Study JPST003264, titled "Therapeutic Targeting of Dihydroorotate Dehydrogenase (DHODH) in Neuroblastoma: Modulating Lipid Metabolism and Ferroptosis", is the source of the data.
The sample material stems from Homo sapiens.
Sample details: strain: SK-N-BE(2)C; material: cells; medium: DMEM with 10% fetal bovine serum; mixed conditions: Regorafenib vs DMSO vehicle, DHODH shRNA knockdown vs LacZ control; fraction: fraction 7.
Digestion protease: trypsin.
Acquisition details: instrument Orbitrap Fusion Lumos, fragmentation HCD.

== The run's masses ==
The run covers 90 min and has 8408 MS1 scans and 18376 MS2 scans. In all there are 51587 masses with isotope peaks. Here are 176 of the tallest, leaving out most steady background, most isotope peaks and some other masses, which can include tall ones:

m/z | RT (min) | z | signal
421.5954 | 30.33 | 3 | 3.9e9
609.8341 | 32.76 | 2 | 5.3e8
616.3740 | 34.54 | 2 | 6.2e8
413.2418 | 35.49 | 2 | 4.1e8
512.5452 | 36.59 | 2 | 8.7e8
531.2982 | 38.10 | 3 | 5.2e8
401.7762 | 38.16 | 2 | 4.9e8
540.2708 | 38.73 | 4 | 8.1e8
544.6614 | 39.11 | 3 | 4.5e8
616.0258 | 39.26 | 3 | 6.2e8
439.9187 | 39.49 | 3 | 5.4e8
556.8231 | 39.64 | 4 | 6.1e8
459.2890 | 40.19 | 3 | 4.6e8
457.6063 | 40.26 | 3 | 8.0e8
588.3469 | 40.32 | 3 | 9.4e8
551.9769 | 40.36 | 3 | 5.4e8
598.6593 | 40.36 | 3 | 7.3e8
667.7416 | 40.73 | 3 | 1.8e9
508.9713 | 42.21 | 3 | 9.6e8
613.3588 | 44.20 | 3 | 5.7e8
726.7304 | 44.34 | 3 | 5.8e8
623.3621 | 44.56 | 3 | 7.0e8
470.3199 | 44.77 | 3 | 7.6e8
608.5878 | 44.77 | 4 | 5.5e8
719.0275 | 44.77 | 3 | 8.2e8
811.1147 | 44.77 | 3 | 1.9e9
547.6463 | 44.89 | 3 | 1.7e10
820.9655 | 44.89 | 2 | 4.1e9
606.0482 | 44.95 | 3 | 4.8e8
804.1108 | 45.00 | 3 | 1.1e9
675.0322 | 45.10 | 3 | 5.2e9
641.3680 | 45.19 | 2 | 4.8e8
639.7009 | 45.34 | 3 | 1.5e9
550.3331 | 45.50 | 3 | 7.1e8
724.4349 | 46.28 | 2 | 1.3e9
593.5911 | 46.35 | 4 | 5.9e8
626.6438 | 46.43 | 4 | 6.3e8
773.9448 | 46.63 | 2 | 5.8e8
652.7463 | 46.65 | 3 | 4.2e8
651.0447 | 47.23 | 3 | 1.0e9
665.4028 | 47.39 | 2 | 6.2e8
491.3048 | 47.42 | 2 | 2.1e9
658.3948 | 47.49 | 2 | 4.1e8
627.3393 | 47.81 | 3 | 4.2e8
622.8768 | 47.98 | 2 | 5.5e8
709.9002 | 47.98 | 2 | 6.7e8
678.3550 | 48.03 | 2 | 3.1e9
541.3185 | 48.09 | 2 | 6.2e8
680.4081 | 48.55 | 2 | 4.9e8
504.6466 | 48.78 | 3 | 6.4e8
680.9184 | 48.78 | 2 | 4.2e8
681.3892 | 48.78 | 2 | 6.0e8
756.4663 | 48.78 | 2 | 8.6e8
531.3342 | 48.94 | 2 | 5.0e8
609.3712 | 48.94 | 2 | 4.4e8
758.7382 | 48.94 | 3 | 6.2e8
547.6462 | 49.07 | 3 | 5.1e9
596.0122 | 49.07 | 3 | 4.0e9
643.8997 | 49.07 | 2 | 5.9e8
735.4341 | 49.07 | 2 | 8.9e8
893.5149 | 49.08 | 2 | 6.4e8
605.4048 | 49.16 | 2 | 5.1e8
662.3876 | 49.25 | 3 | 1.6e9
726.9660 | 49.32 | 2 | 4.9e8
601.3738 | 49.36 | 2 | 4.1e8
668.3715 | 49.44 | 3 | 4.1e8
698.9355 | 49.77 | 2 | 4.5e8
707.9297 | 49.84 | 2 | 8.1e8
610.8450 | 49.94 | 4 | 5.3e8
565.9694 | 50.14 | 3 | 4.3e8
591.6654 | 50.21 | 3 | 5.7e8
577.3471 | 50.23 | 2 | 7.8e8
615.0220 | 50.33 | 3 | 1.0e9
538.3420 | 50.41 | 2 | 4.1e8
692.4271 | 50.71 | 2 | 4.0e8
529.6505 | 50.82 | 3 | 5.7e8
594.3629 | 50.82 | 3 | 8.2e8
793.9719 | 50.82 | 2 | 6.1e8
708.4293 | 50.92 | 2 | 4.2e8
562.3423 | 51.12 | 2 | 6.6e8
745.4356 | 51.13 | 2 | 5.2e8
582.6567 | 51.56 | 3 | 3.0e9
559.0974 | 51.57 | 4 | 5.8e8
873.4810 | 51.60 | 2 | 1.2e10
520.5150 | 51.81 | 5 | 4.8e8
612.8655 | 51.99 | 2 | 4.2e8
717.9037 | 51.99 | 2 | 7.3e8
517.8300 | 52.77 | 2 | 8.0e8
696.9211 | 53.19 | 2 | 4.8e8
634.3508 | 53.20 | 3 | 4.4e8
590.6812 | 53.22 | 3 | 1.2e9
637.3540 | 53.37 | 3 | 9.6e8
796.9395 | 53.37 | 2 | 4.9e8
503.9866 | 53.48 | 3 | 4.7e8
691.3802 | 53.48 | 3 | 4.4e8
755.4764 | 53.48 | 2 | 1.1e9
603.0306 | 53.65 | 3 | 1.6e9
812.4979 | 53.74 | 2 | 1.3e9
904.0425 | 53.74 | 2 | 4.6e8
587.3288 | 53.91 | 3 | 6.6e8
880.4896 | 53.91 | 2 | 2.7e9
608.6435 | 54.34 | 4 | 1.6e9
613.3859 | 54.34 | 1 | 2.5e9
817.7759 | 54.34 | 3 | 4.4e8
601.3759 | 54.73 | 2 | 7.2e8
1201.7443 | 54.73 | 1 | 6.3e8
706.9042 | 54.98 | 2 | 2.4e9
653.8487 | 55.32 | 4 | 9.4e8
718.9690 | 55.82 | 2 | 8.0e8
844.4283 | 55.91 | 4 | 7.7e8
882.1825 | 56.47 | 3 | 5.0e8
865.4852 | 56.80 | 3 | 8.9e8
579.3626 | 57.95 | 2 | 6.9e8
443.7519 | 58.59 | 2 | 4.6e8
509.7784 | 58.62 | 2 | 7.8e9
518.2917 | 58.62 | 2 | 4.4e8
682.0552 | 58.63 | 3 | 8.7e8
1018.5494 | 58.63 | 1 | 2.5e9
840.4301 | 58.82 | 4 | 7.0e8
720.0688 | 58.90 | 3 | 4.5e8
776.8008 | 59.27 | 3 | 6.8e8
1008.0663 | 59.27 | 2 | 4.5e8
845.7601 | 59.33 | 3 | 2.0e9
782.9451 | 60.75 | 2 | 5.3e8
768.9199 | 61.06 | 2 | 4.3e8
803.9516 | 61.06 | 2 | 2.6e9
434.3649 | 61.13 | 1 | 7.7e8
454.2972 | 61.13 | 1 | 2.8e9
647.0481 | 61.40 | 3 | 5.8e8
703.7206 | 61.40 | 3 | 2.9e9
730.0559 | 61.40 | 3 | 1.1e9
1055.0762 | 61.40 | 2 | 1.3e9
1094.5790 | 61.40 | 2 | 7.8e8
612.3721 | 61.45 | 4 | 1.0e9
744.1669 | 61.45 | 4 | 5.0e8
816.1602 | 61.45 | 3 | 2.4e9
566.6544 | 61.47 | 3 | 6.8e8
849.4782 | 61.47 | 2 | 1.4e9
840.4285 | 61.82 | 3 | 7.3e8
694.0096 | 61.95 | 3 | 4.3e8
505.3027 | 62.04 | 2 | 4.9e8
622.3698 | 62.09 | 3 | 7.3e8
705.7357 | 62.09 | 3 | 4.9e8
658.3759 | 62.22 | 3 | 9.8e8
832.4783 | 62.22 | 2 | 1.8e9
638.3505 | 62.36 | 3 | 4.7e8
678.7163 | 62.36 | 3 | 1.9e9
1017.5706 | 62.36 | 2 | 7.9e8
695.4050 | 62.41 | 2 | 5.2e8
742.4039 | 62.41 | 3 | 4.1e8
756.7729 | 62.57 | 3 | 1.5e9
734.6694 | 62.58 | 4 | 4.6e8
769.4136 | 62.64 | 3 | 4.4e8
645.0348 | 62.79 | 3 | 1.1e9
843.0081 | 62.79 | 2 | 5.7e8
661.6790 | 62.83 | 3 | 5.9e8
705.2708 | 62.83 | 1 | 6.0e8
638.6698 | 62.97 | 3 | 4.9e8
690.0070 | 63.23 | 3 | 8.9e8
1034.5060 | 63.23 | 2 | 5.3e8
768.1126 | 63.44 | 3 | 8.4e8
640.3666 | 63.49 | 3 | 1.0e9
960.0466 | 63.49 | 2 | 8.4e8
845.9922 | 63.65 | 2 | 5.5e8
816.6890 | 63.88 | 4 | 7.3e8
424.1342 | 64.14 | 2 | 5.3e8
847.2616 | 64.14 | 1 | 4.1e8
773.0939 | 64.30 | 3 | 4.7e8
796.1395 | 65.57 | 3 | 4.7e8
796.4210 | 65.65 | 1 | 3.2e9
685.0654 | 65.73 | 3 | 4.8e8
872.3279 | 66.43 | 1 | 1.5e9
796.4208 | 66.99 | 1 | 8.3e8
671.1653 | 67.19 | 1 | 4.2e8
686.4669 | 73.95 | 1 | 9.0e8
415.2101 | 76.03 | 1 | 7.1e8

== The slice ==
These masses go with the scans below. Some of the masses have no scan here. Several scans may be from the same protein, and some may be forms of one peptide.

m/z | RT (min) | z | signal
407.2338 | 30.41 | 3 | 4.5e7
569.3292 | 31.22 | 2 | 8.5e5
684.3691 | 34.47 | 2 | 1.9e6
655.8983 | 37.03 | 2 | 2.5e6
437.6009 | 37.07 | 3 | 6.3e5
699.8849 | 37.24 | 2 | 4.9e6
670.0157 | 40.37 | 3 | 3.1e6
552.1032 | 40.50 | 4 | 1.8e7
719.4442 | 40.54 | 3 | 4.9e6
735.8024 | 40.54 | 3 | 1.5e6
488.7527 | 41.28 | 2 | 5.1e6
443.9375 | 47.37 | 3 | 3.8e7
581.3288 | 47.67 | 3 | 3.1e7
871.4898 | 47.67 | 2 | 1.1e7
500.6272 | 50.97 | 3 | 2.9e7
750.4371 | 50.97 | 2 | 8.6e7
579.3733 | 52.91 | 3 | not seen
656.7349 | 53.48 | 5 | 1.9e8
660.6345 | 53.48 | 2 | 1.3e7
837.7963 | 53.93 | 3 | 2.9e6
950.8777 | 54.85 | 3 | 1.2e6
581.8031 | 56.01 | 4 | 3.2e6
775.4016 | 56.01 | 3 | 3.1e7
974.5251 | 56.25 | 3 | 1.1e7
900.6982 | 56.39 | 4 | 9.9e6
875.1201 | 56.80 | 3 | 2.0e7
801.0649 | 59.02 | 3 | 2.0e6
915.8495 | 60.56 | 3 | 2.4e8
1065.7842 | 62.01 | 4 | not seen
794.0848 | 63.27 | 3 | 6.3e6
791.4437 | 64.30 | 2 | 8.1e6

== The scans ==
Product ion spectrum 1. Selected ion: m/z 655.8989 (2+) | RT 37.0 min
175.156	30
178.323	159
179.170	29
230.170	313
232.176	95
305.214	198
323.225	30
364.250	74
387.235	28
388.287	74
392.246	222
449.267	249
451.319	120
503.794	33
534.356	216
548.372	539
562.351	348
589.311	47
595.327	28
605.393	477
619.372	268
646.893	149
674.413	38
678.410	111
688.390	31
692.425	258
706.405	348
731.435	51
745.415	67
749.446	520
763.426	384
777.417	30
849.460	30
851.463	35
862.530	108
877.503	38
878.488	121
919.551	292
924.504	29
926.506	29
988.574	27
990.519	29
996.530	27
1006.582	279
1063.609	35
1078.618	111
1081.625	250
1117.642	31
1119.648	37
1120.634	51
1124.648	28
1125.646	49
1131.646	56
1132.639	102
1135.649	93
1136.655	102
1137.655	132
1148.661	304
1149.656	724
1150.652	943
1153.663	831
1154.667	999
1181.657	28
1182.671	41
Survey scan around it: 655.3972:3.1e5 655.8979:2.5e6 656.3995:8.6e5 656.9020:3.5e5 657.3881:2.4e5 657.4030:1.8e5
Explained peaks:
y1 451.319
y2 548.372
y3 605.393
y4 692.425
y5 749.446
y6 862.530
y7 919.551
b1 392.246
b2 449.267
b3 562.351
b4 619.372
b5 706.405
b6 763.426
y4-H2O 674.413
y5-H2O 731.435
b5-H2O 688.390
b6-H2O 745.415
a1 364.250
a3 534.356
a5 678.410
precursor-H2O++ 646.893
cleaved tag 305.214
Interpretation: [TMTpro]-SGLGSGPK[TMTpro]
Confidence: secure, 99%
Protein: Glutathione S-transferase 3, mitochondrial (MGST3, O14880)

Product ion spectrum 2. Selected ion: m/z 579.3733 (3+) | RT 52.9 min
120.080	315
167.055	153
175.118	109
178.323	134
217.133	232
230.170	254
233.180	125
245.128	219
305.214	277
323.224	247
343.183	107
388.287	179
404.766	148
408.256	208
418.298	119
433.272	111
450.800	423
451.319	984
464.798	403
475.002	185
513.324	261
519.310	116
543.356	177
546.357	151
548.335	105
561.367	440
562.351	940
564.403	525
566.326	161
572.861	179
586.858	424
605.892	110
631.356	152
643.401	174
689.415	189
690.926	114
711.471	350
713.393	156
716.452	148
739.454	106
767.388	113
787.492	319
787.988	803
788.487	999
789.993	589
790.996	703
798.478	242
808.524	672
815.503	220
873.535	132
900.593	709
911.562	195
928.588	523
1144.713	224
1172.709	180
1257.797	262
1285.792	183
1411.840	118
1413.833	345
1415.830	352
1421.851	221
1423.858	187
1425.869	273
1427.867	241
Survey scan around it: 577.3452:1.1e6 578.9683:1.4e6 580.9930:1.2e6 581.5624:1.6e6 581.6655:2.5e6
Explained peaks:
y1 451.319
y2 564.403
y3 711.471
y4 808.524
y4++ 404.766
b5 815.503
b5++ 408.256
b6 928.588
b6++ 464.798
b7++ 513.324
b8 1172.709
b8++ 586.858
b9 1285.792
b9++ 643.401
y9-H2O 1257.797
b2-NH3 543.356
b5-NH3 798.478
b6-NH3 911.562
a6 900.593
a8 1144.713
immonium F 120.080
cleaved tag 305.214
Interpretation: [TMTpro]-RVPTGLPFIK[TMTpro]
Confidence: secure, 99%
Protein: Protein-S-isoprenylcysteine O-methyltransferase (ICMT, O60725)

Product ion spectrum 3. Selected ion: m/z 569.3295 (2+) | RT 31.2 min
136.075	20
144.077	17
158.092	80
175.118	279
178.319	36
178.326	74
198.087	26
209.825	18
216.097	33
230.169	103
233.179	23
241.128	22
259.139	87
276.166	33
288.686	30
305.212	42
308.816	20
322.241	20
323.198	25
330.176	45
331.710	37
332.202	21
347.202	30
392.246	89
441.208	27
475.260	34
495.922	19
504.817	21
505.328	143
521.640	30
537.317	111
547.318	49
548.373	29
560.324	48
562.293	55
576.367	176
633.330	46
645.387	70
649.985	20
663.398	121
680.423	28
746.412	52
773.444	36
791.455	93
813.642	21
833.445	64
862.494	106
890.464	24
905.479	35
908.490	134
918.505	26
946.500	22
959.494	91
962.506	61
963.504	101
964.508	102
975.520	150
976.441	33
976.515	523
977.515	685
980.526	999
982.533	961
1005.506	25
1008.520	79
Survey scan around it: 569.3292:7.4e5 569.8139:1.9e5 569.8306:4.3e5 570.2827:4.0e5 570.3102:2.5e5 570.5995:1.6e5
Explained peaks:
y1 175.118
y2 276.166
y3 347.202
y4 475.260
y5 562.293
y6 633.330
y7 746.412
b1 392.246
b2 505.328
b3 576.367
b4 663.398
b5 791.455
b6 862.494
y1-NH3 158.092
y2-NH3 259.139
y3-NH3 330.176
b4-H2O 645.387
b5-H2O 773.444
a3 548.373
precursor-H2O++ 560.324
cleaved tag 305.212
Interpretation: [TMTpro]-SLASQATR
Confidence: secure, 99%
Protein: ADP-ribosylation factor GTPase-activating protein 3 (ARFGAP3, Q9NP61)

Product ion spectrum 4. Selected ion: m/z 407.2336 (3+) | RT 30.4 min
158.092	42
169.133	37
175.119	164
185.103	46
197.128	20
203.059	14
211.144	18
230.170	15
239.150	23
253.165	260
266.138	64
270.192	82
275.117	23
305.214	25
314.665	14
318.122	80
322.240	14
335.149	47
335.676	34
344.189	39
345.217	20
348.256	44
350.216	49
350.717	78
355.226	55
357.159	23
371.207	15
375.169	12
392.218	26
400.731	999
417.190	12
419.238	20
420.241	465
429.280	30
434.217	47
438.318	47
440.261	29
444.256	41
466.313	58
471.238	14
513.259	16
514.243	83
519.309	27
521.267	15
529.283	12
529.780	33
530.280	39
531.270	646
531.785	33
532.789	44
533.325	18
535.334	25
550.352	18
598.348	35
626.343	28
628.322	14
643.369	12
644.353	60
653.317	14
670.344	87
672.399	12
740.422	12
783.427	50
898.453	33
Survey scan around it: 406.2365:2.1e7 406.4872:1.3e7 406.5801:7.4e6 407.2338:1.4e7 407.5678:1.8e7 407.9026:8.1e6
Explained peaks:
y1 175.119
y2 335.149
y3 434.217
y4 531.270
y4++ 266.138
y5++ 344.189
y6++ 400.731
b1 420.241
b2 533.325
b3++ 345.217
y1-NH3 158.092
y2-NH3 318.122
y3-NH3 417.190
y4-H2O 513.259
y4-NH3 514.243
y5-NH3 670.344
y5-NH3++ 335.676
y6-NH3 783.427
y6-NH3++ 392.218
b3-NH3 672.399
internal PV-CO 169.133
internal PV 197.128
internal IR 270.192
internal PVC[Carbamidomethyl] 357.159
internal IRPV 466.313
cleaved tag 305.214
Interpretation: [TMTpro]-DIRPVC[Carbamidomethyl]R
Confidence: secure, 99%
Protein: ATP-dependent RNA helicase DDX39A (DDX39A, O00148)

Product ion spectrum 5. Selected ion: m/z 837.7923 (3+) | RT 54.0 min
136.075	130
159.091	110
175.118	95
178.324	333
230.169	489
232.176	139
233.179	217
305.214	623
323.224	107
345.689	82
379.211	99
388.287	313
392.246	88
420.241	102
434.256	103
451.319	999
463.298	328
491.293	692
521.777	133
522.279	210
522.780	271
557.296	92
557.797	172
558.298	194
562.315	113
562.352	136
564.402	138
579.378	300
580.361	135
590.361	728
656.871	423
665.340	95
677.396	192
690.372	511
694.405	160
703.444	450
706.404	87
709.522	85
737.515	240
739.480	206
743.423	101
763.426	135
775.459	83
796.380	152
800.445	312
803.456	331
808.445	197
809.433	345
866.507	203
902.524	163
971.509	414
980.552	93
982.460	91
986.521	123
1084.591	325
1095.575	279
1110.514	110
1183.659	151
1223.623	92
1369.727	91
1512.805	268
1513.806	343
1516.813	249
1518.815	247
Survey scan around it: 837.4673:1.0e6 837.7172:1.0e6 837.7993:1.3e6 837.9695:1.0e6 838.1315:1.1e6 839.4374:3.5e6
Explained peaks:
y1 451.319
y2 580.361
y3 743.423
y4 800.445
y5 986.521
b1 737.515
b6++ 656.871
b7++ 706.404
b8++ 763.426
y2-H2O 562.352
a1 709.522
immonium Y 136.075
immonium W 159.091
cleaved tag 305.214
Interpretation: [TMTpro]-K[TMTpro]PFSEDVNWGYEK[TMTpro]
Confidence: secure, 99%
Protein: Secretogranin-1 (CHGB, P05060)

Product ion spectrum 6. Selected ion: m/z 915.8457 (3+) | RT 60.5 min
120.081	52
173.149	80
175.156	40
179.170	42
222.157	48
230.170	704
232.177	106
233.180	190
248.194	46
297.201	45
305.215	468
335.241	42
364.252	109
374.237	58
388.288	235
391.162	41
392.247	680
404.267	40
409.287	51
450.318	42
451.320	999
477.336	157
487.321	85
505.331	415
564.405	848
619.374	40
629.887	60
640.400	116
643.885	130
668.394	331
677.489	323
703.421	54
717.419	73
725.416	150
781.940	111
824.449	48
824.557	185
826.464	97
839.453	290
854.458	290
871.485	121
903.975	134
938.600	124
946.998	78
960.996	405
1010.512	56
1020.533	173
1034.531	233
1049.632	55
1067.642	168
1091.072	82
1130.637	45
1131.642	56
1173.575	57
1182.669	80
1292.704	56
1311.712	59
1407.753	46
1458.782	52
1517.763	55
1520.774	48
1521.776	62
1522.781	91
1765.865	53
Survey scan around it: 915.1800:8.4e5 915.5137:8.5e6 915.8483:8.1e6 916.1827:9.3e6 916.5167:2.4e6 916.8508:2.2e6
Explained peaks: none
Interpretation: unknown
A peptide near this m/z would explain some peaks: [TMTpro]-SIYGEK[TMTpro]FEDENFILK[TMTpro]/3 at m/z 915.51, with y1 451.320, b2 505.331, y2 564.405, b3 668.394, y3 677.489, b4 725.416, y4 824.557, b5 854.458, y5 938.600, y6 1067.642, y7 1182.669, y8 1311.712, y9 1458.782

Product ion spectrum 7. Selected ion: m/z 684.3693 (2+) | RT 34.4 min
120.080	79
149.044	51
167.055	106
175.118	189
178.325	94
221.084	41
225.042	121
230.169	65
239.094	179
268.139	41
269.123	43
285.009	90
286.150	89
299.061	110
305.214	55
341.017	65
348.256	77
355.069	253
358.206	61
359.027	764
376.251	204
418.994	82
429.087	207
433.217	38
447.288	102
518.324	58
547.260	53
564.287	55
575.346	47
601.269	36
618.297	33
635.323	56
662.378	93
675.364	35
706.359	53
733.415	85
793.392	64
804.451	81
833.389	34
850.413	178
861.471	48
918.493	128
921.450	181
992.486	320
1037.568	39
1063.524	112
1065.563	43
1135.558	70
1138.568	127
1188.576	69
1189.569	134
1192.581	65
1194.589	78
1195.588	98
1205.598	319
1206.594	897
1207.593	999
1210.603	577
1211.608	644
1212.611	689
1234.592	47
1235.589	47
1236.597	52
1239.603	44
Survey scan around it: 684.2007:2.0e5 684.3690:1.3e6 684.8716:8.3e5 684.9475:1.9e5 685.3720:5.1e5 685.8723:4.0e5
Explained peaks:
y1 175.118
y5 564.287
y6 635.323
y7 706.359
y8 793.392
y9 850.413
y10 921.450
y11 992.486
b1 376.251
b2 447.288
b3 518.324
b4 575.346
b5 662.378
b6 733.415
b7 804.451
b8 861.471
b9 918.493
b10 1065.563
y2-NH3 286.150
y3-NH3 433.217
y5-NH3 547.260
y6-NH3 618.297
y9-NH3 833.389
a1 348.256
a10 1037.568
precursor-H2O++ 675.364
immonium F 120.080
cleaved tag 305.214
Interpretation: [TMTpro]-AAAGSAAGGFQR
Confidence: secure, 99%
Protein: AT-rich interactive domain-containing protein 1B (ARID1B, Q8NFD5)

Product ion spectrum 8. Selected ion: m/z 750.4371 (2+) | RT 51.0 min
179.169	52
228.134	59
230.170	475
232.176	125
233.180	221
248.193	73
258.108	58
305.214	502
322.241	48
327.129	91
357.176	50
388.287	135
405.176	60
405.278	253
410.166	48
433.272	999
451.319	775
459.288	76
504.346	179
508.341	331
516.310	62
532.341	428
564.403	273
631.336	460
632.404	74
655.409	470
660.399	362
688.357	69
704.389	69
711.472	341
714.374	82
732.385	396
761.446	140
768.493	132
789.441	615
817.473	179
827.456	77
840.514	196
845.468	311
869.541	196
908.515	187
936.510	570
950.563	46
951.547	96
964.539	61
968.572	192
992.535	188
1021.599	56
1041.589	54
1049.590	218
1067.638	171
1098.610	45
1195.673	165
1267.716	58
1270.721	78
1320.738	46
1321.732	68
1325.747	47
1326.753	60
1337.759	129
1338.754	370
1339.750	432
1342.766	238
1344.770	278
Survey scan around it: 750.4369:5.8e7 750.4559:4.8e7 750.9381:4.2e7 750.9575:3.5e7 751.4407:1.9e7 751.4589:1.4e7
Explained peaks:
y1 451.319
y2 508.341
y3 655.409
y4 768.493
y5 869.541
y7 1041.589
y8 1098.610
b2 459.288
b3 516.310
b4 631.336
b5 732.385
b6 845.468
b7 992.535
b5-H2O 714.374
b6-H2O 827.456
a5 704.389
a6 817.473
a7 964.539
cleaved tag 305.214
Interpretation: [TMTpro]-PGGDTIFGK[TMTpro]
Confidence: secure, 99%
Protein: Adenosine 5'-monophosphoramidase HINT1 (HINT1, P49773)

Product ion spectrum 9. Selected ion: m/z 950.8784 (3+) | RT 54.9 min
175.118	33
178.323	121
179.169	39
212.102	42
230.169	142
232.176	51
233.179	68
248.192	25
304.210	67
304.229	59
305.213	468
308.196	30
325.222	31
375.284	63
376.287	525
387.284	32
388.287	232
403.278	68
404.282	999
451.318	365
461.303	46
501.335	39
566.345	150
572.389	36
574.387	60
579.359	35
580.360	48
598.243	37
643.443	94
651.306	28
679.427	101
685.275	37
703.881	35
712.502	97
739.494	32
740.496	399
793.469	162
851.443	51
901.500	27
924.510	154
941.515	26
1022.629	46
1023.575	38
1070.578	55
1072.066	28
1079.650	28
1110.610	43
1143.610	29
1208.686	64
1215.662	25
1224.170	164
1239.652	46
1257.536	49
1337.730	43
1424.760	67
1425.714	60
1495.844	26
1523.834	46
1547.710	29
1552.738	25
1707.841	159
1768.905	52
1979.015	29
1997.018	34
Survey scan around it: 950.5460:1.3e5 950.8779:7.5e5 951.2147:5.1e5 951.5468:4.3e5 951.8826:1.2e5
Explained peaks:
y1 451.318
y2 566.345
y3 679.427
y4 793.469
y5 924.510
y6 1023.575
y7 1110.610
y8 1239.652
y10 1425.714
y13 1707.841
y14++ 1070.578
y17++ 1224.170
b1 404.282
b2 501.335
b5++ 572.389
y17-NH3++ 1215.662
a1 376.287
internal PN 212.102
internal PPI 308.196
internal PNAGEE 598.243
internal PIK[TMTpro] 643.443
internal PPIK[TMTpro] 740.496
cleaved tag 305.213
Interpretation: [TMTpro]-VPPIK[TMTpro]PNAGEESVMNLDK[TMTpro]
Confidence: secure, 99%
Protein: Succinate dehydrogenase [ubiquinone] flavoprotein subunit, mitochondrial (SDHA, P31040)

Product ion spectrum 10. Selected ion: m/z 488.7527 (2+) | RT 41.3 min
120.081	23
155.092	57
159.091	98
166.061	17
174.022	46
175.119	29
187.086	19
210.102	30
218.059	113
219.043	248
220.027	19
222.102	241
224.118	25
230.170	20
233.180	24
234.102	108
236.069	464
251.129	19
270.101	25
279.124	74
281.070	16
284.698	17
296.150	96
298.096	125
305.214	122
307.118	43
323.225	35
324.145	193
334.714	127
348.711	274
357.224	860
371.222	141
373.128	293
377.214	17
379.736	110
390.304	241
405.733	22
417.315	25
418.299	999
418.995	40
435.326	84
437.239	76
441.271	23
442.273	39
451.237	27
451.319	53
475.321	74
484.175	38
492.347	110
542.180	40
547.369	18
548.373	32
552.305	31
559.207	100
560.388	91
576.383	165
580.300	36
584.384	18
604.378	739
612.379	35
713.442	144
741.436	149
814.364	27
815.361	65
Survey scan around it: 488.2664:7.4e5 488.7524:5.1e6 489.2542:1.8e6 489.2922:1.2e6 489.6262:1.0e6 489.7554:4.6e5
Explained peaks: none
Interpretation: no confident match

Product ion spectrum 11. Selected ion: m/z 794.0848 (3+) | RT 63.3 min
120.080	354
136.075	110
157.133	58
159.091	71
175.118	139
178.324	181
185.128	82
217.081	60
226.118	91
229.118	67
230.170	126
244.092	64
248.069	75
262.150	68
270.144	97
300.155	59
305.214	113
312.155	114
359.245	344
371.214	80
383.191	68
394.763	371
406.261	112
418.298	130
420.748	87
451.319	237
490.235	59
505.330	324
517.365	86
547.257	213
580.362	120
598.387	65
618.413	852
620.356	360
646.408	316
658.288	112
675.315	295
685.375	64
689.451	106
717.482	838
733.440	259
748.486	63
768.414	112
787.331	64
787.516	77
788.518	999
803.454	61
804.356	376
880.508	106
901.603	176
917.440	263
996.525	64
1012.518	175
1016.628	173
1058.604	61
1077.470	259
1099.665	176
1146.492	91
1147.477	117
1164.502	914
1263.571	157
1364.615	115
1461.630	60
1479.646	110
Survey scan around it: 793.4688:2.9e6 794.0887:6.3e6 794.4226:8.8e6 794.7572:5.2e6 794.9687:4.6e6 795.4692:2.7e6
Explained peaks:
y1 175.118
y2 262.150
y4 490.235
y5 547.257
y6 675.315
y7 804.356
y8 917.440
y9 1077.470
y10 1164.502
y11 1263.571
y12 1364.615
y13 1479.646
b1 406.261
b2 505.330
b3 618.413
b4 717.482
b5 788.518
b6 901.603
b7 1016.628
y6-NH3 658.288
y7-NH3 787.331
y10-H2O 1146.492
y10-NH3 1147.477
y13-H2O 1461.630
b8-H2O 1099.665
internal AL-CO 157.133
internal AL 185.128
internal DT 217.081
internal LD 229.118
internal SC[Carbamidomethyl] 248.069
internal ALD 300.155
cleaved tag 305.214
Interpretation: [TMTpro]-TVLVALDTVSC[Carbamidomethyl]LEQGNNSR
Confidence: secure, 99%
Protein: Chromosome-associated kinesin KIF4A (KIF4A, O95239) (or a close relative)

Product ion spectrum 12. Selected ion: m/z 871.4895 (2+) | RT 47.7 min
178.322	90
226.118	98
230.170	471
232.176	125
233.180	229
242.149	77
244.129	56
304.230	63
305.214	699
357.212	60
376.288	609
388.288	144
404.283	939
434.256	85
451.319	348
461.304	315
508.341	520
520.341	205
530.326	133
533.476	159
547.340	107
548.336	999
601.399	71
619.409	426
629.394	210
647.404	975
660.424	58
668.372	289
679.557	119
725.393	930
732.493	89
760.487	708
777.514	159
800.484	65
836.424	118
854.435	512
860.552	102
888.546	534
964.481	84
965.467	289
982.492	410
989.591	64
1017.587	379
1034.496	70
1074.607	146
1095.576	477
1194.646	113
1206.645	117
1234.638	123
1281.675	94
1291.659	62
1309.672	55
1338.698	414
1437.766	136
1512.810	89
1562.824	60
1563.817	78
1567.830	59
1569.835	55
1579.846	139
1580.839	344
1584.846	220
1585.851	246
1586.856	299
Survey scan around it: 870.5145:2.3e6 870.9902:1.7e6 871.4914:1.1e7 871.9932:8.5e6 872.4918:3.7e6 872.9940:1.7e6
Explained peaks:
y1 451.319
y2 508.341
y3 668.372
y4 725.393
y5 854.435
y6 982.492
y7 1095.576
y8 1194.646
y9 1281.675
y10 1338.698
b1 404.283
b2 461.304
b3 548.336
b4 647.404
b5 760.487
b6 888.546
b7 1017.587
b8 1074.607
b9 1234.638
b10 1291.659
y5-H2O 836.424
y6-H2O 964.481
y6-NH3 965.467
b3-H2O 530.326
b4-H2O 629.394
a1 376.288
a3 520.341
a4 619.409
a5 732.493
a6 860.552
a7 989.591
a9 1206.645
internal GSV-H2O 226.118
internal LQ 242.149
internal GSV 244.129
internal GSVL 357.212
cleaved tag 305.214
Interpretation: [TMTpro]-VGSVLQEGC[Carbamidomethyl]GK[TMTpro]
Confidence: secure, 99%
Protein: Succinate dehydrogenase [ubiquinone] flavoprotein subunit, mitochondrial (SDHA, P31040)

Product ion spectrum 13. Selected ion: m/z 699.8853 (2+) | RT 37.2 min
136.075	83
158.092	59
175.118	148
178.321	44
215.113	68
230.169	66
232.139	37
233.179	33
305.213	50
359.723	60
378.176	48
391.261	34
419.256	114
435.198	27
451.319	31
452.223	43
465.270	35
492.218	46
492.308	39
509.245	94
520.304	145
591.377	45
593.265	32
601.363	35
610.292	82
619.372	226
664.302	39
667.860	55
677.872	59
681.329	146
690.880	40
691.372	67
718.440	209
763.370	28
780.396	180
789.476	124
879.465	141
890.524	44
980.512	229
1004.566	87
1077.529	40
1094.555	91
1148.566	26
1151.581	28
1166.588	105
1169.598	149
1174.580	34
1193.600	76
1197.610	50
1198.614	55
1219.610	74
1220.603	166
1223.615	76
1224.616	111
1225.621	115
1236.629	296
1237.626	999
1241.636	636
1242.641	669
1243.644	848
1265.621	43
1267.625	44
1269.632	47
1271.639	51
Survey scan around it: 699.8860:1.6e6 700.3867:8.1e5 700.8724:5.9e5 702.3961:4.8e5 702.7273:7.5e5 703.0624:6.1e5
Explained peaks:
y1 175.118
y2 232.139
y4 452.223
y5 509.245
y6 610.292
y7 681.329
y8 780.396
y9 879.465
y10 980.512
b1 419.256
b2 520.304
b3 619.372
b4 718.440
b5 789.476
b6 890.524
b8 1004.566
y1-NH3 158.092
y2-NH3 215.113
y3-NH3 378.176
y4-NH3 435.198
y5-NH3 492.218
y6-NH3 593.265
y7-NH3 664.302
y8-NH3 763.370
b3-H2O 601.363
a1 391.261
a2 492.308
a3 591.377
precursor-H2O++ 690.880
precursor-NH3++ 691.372
immonium Y 136.075
cleaved tag 305.213
Interpretation: [TMTpro]-NTVVATGGYGR
Confidence: secure, 99%
Protein: Succinate dehydrogenase [ubiquinone] flavoprotein subunit, mitochondrial (SDHA, P31040)

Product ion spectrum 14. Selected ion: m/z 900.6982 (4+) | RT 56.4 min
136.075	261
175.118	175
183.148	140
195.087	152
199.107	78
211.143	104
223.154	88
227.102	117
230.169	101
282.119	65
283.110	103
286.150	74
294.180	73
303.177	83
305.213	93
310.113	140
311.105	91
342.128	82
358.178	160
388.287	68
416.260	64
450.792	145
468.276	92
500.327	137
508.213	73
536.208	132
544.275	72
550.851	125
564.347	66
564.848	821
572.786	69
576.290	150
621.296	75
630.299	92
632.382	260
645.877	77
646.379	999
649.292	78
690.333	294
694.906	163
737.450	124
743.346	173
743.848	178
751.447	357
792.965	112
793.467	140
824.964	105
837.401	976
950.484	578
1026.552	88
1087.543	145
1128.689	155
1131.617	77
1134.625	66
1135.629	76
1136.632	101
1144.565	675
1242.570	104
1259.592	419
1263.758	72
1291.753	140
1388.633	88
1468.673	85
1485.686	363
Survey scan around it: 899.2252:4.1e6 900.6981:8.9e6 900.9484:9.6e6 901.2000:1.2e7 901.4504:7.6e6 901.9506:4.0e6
Explained peaks:
y1 175.118
y2 303.177
y3 416.260
y4 576.290
y5 690.333
y6 837.401
y7 950.484
y8 1087.543
y8++ 544.275
y9 1144.565
y9++ 572.786
y10 1259.592
y10++ 630.299
y11 1388.633
y12 1485.686
y12++ 743.346
b1 468.276
b2++ 450.792
b3++ 500.327
b4 1128.689
b4++ 564.848
b5 1291.753
b5++ 646.379
b6++ 694.906
b7++ 751.447
b8++ 824.964
y2-NH3 286.150
y10-NH3 1242.570
a5 1263.758
internal PI-CO 183.148
internal GH 195.087
internal PE-CO 199.107
internal PI 211.143
internal PE 227.102
internal M[Oxidation]Y-CO 283.110
internal N[Deamidated]GH 310.113
internal M[Oxidation]Y 311.105
internal DPE 342.128
internal PIM[Oxidation] 358.178
internal PEN[Deamidated]GH 536.208
internal PEN[Deamidated]GHI 649.292
immonium Y 136.075
cleaved tag 305.213
y12++ isotope 743.848
Interpretation: [TMTpro]-YK[TMTpro]VEYPIM[Oxidation]YSTDPEN[Deamidated]GHIFNC[Carbamidomethyl]IQR
Confidence: secure, 99%
Protein: Glutathione S-transferase 3, mitochondrial (MGST3, O14880)

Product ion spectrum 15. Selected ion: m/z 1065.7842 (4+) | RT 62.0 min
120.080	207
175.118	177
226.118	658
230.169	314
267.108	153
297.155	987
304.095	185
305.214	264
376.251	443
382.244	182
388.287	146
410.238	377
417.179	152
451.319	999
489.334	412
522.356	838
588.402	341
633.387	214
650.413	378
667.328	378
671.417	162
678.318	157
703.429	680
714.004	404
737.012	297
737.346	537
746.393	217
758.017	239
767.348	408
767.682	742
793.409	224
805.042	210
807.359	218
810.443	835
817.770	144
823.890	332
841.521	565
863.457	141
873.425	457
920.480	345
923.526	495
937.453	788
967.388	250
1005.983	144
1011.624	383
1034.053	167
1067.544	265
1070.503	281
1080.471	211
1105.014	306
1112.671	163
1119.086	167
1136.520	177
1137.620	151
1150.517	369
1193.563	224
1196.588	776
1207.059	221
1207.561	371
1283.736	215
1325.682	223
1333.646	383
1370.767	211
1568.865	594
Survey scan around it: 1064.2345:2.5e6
Explained peaks:
y1 451.319
y2 522.356
y3 650.413
y4 810.443
y5 923.526
y7 1137.620
y9 1325.682
b1 376.251
b2 489.334
b3 588.402
b4 703.429
b5 863.457
b6 920.480
b7 1067.544
b8 1196.588
b9 1333.646
b9++ 667.328
b12++ 823.890
b13++ 873.425
b14++ 937.453
b15++ 1005.983
b16++ 1070.503
b16+++ 714.004
b17++ 1150.517
b17+++ 767.348
b18++ 1207.059
b18+++ 805.042
y3-NH3 633.387
y4-NH3 793.409
internal PQ 226.118
internal EH 267.108
internal PQA 297.155
internal GMD 304.095
internal IPQA 410.238
internal LGMD 417.179
internal PSEVQH 678.318
immonium F 120.080
cleaved tag 305.214
b17+++ isotope 767.682
b18++ isotope 1207.561
Interpretation: [TMTpro]-AIVDC[Carbamidomethyl]GFEHPSEVQHEC[Carbamidomethyl]IPQAILGMDVLC[Carbamidomethyl]QAK[TMTpro]
Confidence: secure, 99%
Protein: ATP-dependent RNA helicase DDX39A (DDX39A, O00148) (or a close relative)

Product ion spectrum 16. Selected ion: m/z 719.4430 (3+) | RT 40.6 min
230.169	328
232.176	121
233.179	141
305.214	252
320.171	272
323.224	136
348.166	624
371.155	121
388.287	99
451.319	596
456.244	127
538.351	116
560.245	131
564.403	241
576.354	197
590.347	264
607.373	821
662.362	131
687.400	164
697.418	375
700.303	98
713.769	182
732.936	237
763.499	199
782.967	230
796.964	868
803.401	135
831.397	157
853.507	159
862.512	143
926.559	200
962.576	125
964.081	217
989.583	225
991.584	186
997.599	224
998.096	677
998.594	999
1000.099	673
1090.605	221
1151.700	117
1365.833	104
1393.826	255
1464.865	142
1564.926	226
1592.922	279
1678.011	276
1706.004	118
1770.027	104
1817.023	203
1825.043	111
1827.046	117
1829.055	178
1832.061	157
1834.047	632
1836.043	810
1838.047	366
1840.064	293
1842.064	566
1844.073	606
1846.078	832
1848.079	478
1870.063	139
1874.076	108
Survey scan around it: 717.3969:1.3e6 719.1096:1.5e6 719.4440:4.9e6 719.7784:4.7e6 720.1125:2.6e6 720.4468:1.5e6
Explained peaks:
y1 451.319
y2 564.403
y4 763.499
b4 1151.700
b4++ 576.354
b6 1393.826
b6++ 697.418
b7 1464.865
b7++ 732.936
b8 1592.922
b8++ 796.964
b9 1706.004
b9++ 853.507
y9-H2O 1678.011
a6 1365.833
a8 1564.926
precursor-NH3+++ 713.769
cleaved tag 305.214
Interpretation: [TMTpro]-RK[TMTpro]EEIEAQIK[TMTpro]
Confidence: secure, 99%
Protein: 26S proteasome non-ATPase regulatory subunit 9 (PSMD9, O00233)

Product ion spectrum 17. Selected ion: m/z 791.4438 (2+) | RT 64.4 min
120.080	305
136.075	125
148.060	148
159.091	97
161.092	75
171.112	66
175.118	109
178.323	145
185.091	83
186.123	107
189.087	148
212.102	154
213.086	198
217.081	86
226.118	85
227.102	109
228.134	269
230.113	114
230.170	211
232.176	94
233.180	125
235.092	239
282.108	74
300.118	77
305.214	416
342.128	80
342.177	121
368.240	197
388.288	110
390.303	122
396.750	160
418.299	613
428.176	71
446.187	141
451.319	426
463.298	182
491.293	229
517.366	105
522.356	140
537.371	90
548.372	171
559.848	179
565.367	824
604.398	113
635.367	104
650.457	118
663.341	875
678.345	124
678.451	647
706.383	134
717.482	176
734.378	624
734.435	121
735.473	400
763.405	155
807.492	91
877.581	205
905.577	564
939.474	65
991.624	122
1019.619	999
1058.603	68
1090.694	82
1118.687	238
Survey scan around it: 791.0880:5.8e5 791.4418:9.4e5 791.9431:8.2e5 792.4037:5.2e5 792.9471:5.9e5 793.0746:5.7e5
Explained peaks:
y1 148.060
y2 235.092
b1 418.299
b2 565.367
b3 678.451
b4 735.473
b6 905.577
b7 1019.619
b8 1118.687
y2-H2O 217.081
y4-H2O 446.187
a1 390.303
a2 537.371
a3 650.457
a6 877.581
a7 991.624
a8 1090.694
internal TS-CO 161.092
internal IG 171.112
internal TS 189.087
internal QT-H2O 212.102
internal LN 228.134
internal QT 230.113
internal NVQ 342.177
immonium F 120.080
cleaved tag 305.214
Interpretation: [TMTpro]-LFIGGLNVQTSE
Confidence: secure, 99%
Protein: Heterogeneous nuclear ribonucleoprotein A0 (HNRNPA0, Q13151)

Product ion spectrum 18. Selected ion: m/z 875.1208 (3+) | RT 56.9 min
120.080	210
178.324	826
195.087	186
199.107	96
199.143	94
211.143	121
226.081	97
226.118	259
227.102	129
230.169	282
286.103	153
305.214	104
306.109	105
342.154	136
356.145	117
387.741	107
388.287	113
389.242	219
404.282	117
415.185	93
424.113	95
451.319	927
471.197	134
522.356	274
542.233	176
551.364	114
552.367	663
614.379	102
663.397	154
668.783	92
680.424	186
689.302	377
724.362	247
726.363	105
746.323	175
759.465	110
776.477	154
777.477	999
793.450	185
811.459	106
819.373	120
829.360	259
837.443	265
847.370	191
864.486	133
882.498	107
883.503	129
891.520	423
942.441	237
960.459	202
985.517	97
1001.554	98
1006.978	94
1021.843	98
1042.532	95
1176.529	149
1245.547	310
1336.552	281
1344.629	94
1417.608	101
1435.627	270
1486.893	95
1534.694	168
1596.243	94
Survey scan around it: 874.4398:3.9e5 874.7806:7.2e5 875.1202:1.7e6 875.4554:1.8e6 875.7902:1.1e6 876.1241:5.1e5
Explained peaks:
y1 451.319
y2 552.367
y3 680.424
y4 777.477
y4++ 389.242
y5 891.520
b2 195.087
b3 342.154
b4 471.197
b5 542.233
b6 689.302
b7 746.323
b8 847.370
b9 960.459
b11 1176.529
b12 1336.552
b12++ 668.783
b13 1435.627
b14 1534.694
y3-NH3 663.397
y4-H2O 759.465
b8-H2O 829.360
b8-H2O++ 415.185
b9-H2O 942.441
b13-H2O 1417.608
a8 819.373
internal VV 199.143
internal PQ 226.118
immonium F 120.080
cleaved tag 305.214
Interpretation: GHFEAFGTLTDC[Carbamidomethyl]VVVVNPQTK[TMTpro]
Confidence: secure, 99%
Protein: Heterogeneous nuclear ribonucleoprotein A0 (HNRNPA0, Q13151)

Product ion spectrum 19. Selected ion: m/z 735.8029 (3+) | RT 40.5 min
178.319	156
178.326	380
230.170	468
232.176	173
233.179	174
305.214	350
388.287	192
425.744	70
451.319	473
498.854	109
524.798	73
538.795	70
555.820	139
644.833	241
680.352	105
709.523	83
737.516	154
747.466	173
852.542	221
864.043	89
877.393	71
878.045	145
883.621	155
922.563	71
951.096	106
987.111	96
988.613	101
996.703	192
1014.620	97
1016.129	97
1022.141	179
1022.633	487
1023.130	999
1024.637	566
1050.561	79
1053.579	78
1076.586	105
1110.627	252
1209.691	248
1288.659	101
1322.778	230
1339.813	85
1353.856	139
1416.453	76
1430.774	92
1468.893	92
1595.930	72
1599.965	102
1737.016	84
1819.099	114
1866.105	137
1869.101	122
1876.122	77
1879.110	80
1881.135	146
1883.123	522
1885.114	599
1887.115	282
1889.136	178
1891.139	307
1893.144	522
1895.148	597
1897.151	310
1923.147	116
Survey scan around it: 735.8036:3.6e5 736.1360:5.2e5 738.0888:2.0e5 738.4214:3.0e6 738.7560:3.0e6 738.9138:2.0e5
Explained peaks:
y1 451.319
y2 883.621
y3 996.703
y3++ 498.854
y6 1353.856
y7 1468.893
b1 737.516
b2 852.542
b4 1110.627
b4++ 555.820
b5 1209.691
b6 1322.778
b7++ 878.045
a1 709.523
cleaved tag 305.214
Interpretation: [TMTpro]-K[TMTpro]DEEVLK[TMTpro]K[TMTpro]
Confidence: secure, 99%
Protein: ATP-dependent RNA helicase DDX39A (DDX39A, O00148) (or a close relative)

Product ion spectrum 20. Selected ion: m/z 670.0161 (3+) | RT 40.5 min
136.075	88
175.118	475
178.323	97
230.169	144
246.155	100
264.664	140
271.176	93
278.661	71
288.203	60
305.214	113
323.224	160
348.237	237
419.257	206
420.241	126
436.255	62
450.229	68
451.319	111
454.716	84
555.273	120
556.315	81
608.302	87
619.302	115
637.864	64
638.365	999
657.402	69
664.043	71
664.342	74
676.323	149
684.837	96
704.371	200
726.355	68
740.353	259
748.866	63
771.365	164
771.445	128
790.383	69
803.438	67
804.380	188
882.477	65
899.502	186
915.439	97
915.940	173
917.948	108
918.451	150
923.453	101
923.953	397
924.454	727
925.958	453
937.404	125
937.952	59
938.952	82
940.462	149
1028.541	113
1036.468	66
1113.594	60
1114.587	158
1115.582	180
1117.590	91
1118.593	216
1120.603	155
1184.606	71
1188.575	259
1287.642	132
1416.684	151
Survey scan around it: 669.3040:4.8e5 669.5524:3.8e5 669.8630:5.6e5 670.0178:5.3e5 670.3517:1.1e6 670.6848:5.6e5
Explained peaks:
y1 175.118
y2 288.203
y5 657.402
y6 771.445
y7 899.502
y8 1028.541
y9 1188.575
y10 1287.642
y11 1416.684
b1 436.255
b6++ 555.273
b7++ 619.302
b8++ 676.323
b9++ 740.353
b10++ 804.380
y2-NH3 271.176
y7-NH3 882.477
b3-NH3 704.371
b4-NH3 803.438
precursor-NH3+++ 664.342
cleaved tag 305.214
Interpretation: [TMTpro]-MREVC[Carbamidomethyl]EQNQQLLR
Confidence: secure, 99%
Protein: Chromosome-associated kinesin KIF4A (KIF4A, O95239)

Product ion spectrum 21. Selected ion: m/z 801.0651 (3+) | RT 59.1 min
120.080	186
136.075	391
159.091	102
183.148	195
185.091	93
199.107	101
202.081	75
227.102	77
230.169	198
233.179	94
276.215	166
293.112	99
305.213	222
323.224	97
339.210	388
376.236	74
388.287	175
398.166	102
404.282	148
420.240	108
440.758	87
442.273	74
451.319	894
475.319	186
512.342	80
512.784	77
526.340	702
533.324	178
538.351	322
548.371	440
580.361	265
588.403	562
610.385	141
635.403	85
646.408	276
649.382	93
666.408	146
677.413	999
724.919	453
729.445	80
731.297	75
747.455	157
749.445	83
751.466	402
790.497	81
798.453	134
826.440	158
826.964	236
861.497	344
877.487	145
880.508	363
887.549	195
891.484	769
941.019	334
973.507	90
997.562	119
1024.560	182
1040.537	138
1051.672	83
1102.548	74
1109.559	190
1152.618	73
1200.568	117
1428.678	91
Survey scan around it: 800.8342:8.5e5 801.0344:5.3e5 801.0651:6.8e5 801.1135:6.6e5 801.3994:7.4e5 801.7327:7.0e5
Explained peaks:
y1 451.319
y2 538.351
y3 666.408
y4 826.440
y5 973.507
y6 1102.548
b2 475.319
b3 588.403
b4 751.466
b5 880.508
b6 1040.537
b7 1200.568
b9 1428.678
y3-NH3 649.382
immonium F 120.080
immonium Y 136.075
cleaved tag 305.213
Interpretation: [TMTpro]-GLLYEC[Carbamidomethyl]C[Carbamidomethyl]VEFC[Carbamidomethyl]QSK[TMTpro]
Confidence: secure, 99%
Protein: WD repeat-containing protein 47 (WDR47, O94967)

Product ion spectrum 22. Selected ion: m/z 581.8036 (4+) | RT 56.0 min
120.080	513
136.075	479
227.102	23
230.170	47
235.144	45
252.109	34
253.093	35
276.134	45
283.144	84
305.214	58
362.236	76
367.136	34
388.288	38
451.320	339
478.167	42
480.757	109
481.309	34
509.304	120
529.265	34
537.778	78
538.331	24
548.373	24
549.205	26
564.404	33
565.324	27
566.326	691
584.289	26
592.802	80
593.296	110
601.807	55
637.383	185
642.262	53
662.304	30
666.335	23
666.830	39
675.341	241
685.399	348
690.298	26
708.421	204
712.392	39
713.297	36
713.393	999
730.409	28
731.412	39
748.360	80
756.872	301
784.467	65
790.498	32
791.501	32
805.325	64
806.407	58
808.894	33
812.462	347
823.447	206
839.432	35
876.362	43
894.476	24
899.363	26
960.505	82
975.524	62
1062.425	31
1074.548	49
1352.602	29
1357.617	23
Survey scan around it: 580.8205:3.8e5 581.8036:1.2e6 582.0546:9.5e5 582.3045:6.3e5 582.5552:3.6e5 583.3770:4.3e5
Explained peaks:
y1 451.320
y3 637.383
y4 708.421
y5 823.447
y6 960.505
y6++ 480.757
y7 1074.548
y7++ 537.778
y8++ 601.807
y9++ 675.341
y10++ 756.872
y11++ 806.407
b1 362.236
b2 509.304
b3 566.326
b4 713.393
b5 812.462
b6 975.524
b11++ 808.894
y7-NH3++ 529.265
y8-H2O++ 592.802
y8-NH3++ 593.296
y9-H2O++ 666.335
y9-NH3++ 666.830
y10-NH3++ 748.360
a2 481.309
a3 538.331
a4 685.399
a5 784.467
internal NH 252.109
internal HD 253.093
internal FQ 276.134
internal NHD 367.136
immonium F 120.080
immonium Y 136.075
cleaved tag 305.214
Interpretation: [TMTpro]-GFGFVYFQNHDAADK[TMTpro]
Confidence: secure, 99%
Protein: Heterogeneous nuclear ribonucleoprotein A0 (HNRNPA0, Q13151)

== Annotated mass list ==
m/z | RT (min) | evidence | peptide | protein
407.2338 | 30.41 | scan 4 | [TMTpro]-DIRPVC[Carbamidomethyl]R | DDX39A
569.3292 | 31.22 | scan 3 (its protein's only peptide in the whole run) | [TMTpro]-SLASQATR | ARFGAP3 (rests on one peptide)
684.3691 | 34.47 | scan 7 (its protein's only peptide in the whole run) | [TMTpro]-AAAGSAAGGFQR | ARID1B (rests on one peptide)
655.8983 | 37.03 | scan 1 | [TMTpro]-SGLGSGPK[TMTpro] | MGST3
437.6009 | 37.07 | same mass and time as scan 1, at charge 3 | [TMTpro]-SGLGSGPK[TMTpro] | MGST3
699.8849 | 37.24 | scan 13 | [TMTpro]-NTVVATGGYGR | SDHA
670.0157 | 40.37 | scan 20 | [TMTpro]-MREVC[Carbamidomethyl]EQNQQLLR | KIF4A
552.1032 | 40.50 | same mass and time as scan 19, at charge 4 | [TMTpro]-K[TMTpro]DEEVLK[TMTpro]K[TMTpro] | DDX39A (or a close relative)
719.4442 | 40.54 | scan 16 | [TMTpro]-RK[TMTpro]EEIEAQIK[TMTpro] | PSMD9
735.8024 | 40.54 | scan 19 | [TMTpro]-K[TMTpro]DEEVLK[TMTpro]K[TMTpro] | DDX39A (or a close relative)
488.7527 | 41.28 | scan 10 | no label | -
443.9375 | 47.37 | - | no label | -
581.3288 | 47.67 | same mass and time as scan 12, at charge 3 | [TMTpro]-VGSVLQEGC[Carbamidomethyl]GK[TMTpro] | SDHA
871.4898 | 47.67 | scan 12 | [TMTpro]-VGSVLQEGC[Carbamidomethyl]GK[TMTpro] | SDHA
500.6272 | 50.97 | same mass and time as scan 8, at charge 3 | [TMTpro]-PGGDTIFGK[TMTpro] | HINT1
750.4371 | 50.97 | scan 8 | [TMTpro]-PGGDTIFGK[TMTpro] | HINT1
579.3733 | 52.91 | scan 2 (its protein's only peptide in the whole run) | [TMTpro]-RVPTGLPFIK[TMTpro] | ICMT (rests on one peptide)
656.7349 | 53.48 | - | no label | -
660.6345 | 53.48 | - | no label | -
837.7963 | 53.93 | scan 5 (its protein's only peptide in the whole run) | [TMTpro]-K[TMTpro]PFSEDVNWGYEK[TMTpro] | CHGB (rests on one peptide)
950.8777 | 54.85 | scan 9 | [TMTpro]-VPPIK[TMTpro]PNAGEESVMNLDK[TMTpro] | SDHA
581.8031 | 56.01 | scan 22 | [TMTpro]-GFGFVYFQNHDAADK[TMTpro] | HNRNPA0
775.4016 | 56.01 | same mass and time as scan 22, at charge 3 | [TMTpro]-GFGFVYFQNHDAADK[TMTpro] | HNRNPA0
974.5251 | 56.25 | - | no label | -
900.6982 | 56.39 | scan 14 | [TMTpro]-YK[TMTpro]VEYPIM[Oxidation]YSTDPEN[Deamidated]GHIFNC[Carbamidomethyl]IQR | MGST3
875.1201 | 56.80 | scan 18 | GHFEAFGTLTDC[Carbamidomethyl]VVVVNPQTK[TMTpro] | HNRNPA0
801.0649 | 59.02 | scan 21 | [TMTpro]-GLLYEC[Carbamidomethyl]C[Carbamidomethyl]VEFC[Carbamidomethyl]QSK[TMTpro] | WDR47
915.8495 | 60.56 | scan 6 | no label | -
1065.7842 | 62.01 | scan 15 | [TMTpro]-AIVDC[Carbamidomethyl]GFEHPSEVQHEC[Carbamidomethyl]IPQAILGMDVLC[Carbamidomethyl]QAK[TMTpro] | DDX39A (or a close relative)
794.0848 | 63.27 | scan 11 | [TMTpro]-TVLVALDTVSC[Carbamidomethyl]LEQGNNSR | KIF4A (or a close relative)
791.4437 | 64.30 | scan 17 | [TMTpro]-LFIGGLNVQTSE | HNRNPA0

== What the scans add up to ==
- Scans 1 and 14: 2 peptides of Glutathione S-transferase 3, mitochondrial (MGST3, O14880). These scans cover residues 36-59 and 142-149 of its 152 residues.
- Scans 4, 15 and 19: 3 peptides of ATP-dependent RNA helicase DDX39A (DDX39A, O00148). These scans cover residues 58-89, 155-162 and 233-239 of its 427 residues. 2 of the peptides could also come from a close relative.
- Scans 9, 12 and 13: 3 peptides of Succinate dehydrogenase [ubiquinone] flavoprotein subunit, mitochondrial (SDHA, P31040). These scans cover residues 251-261, 481-498 and 528-538 of its 664 residues.
- Scans 11 and 20: 2 peptides of Chromosome-associated kinesin KIF4A (KIF4A, O95239). These scans cover residues 180-198 and 973-985 of its 1232 residues. 1 of the peptides could also come from a close relative.
- Scans 17, 18 and 22: 3 peptides of Heterogeneous nuclear ribonucleoprotein A0 (HNRNPA0, Q13151). These scans cover residues 9-20, 25-45 and 140-154 of its 305 residues.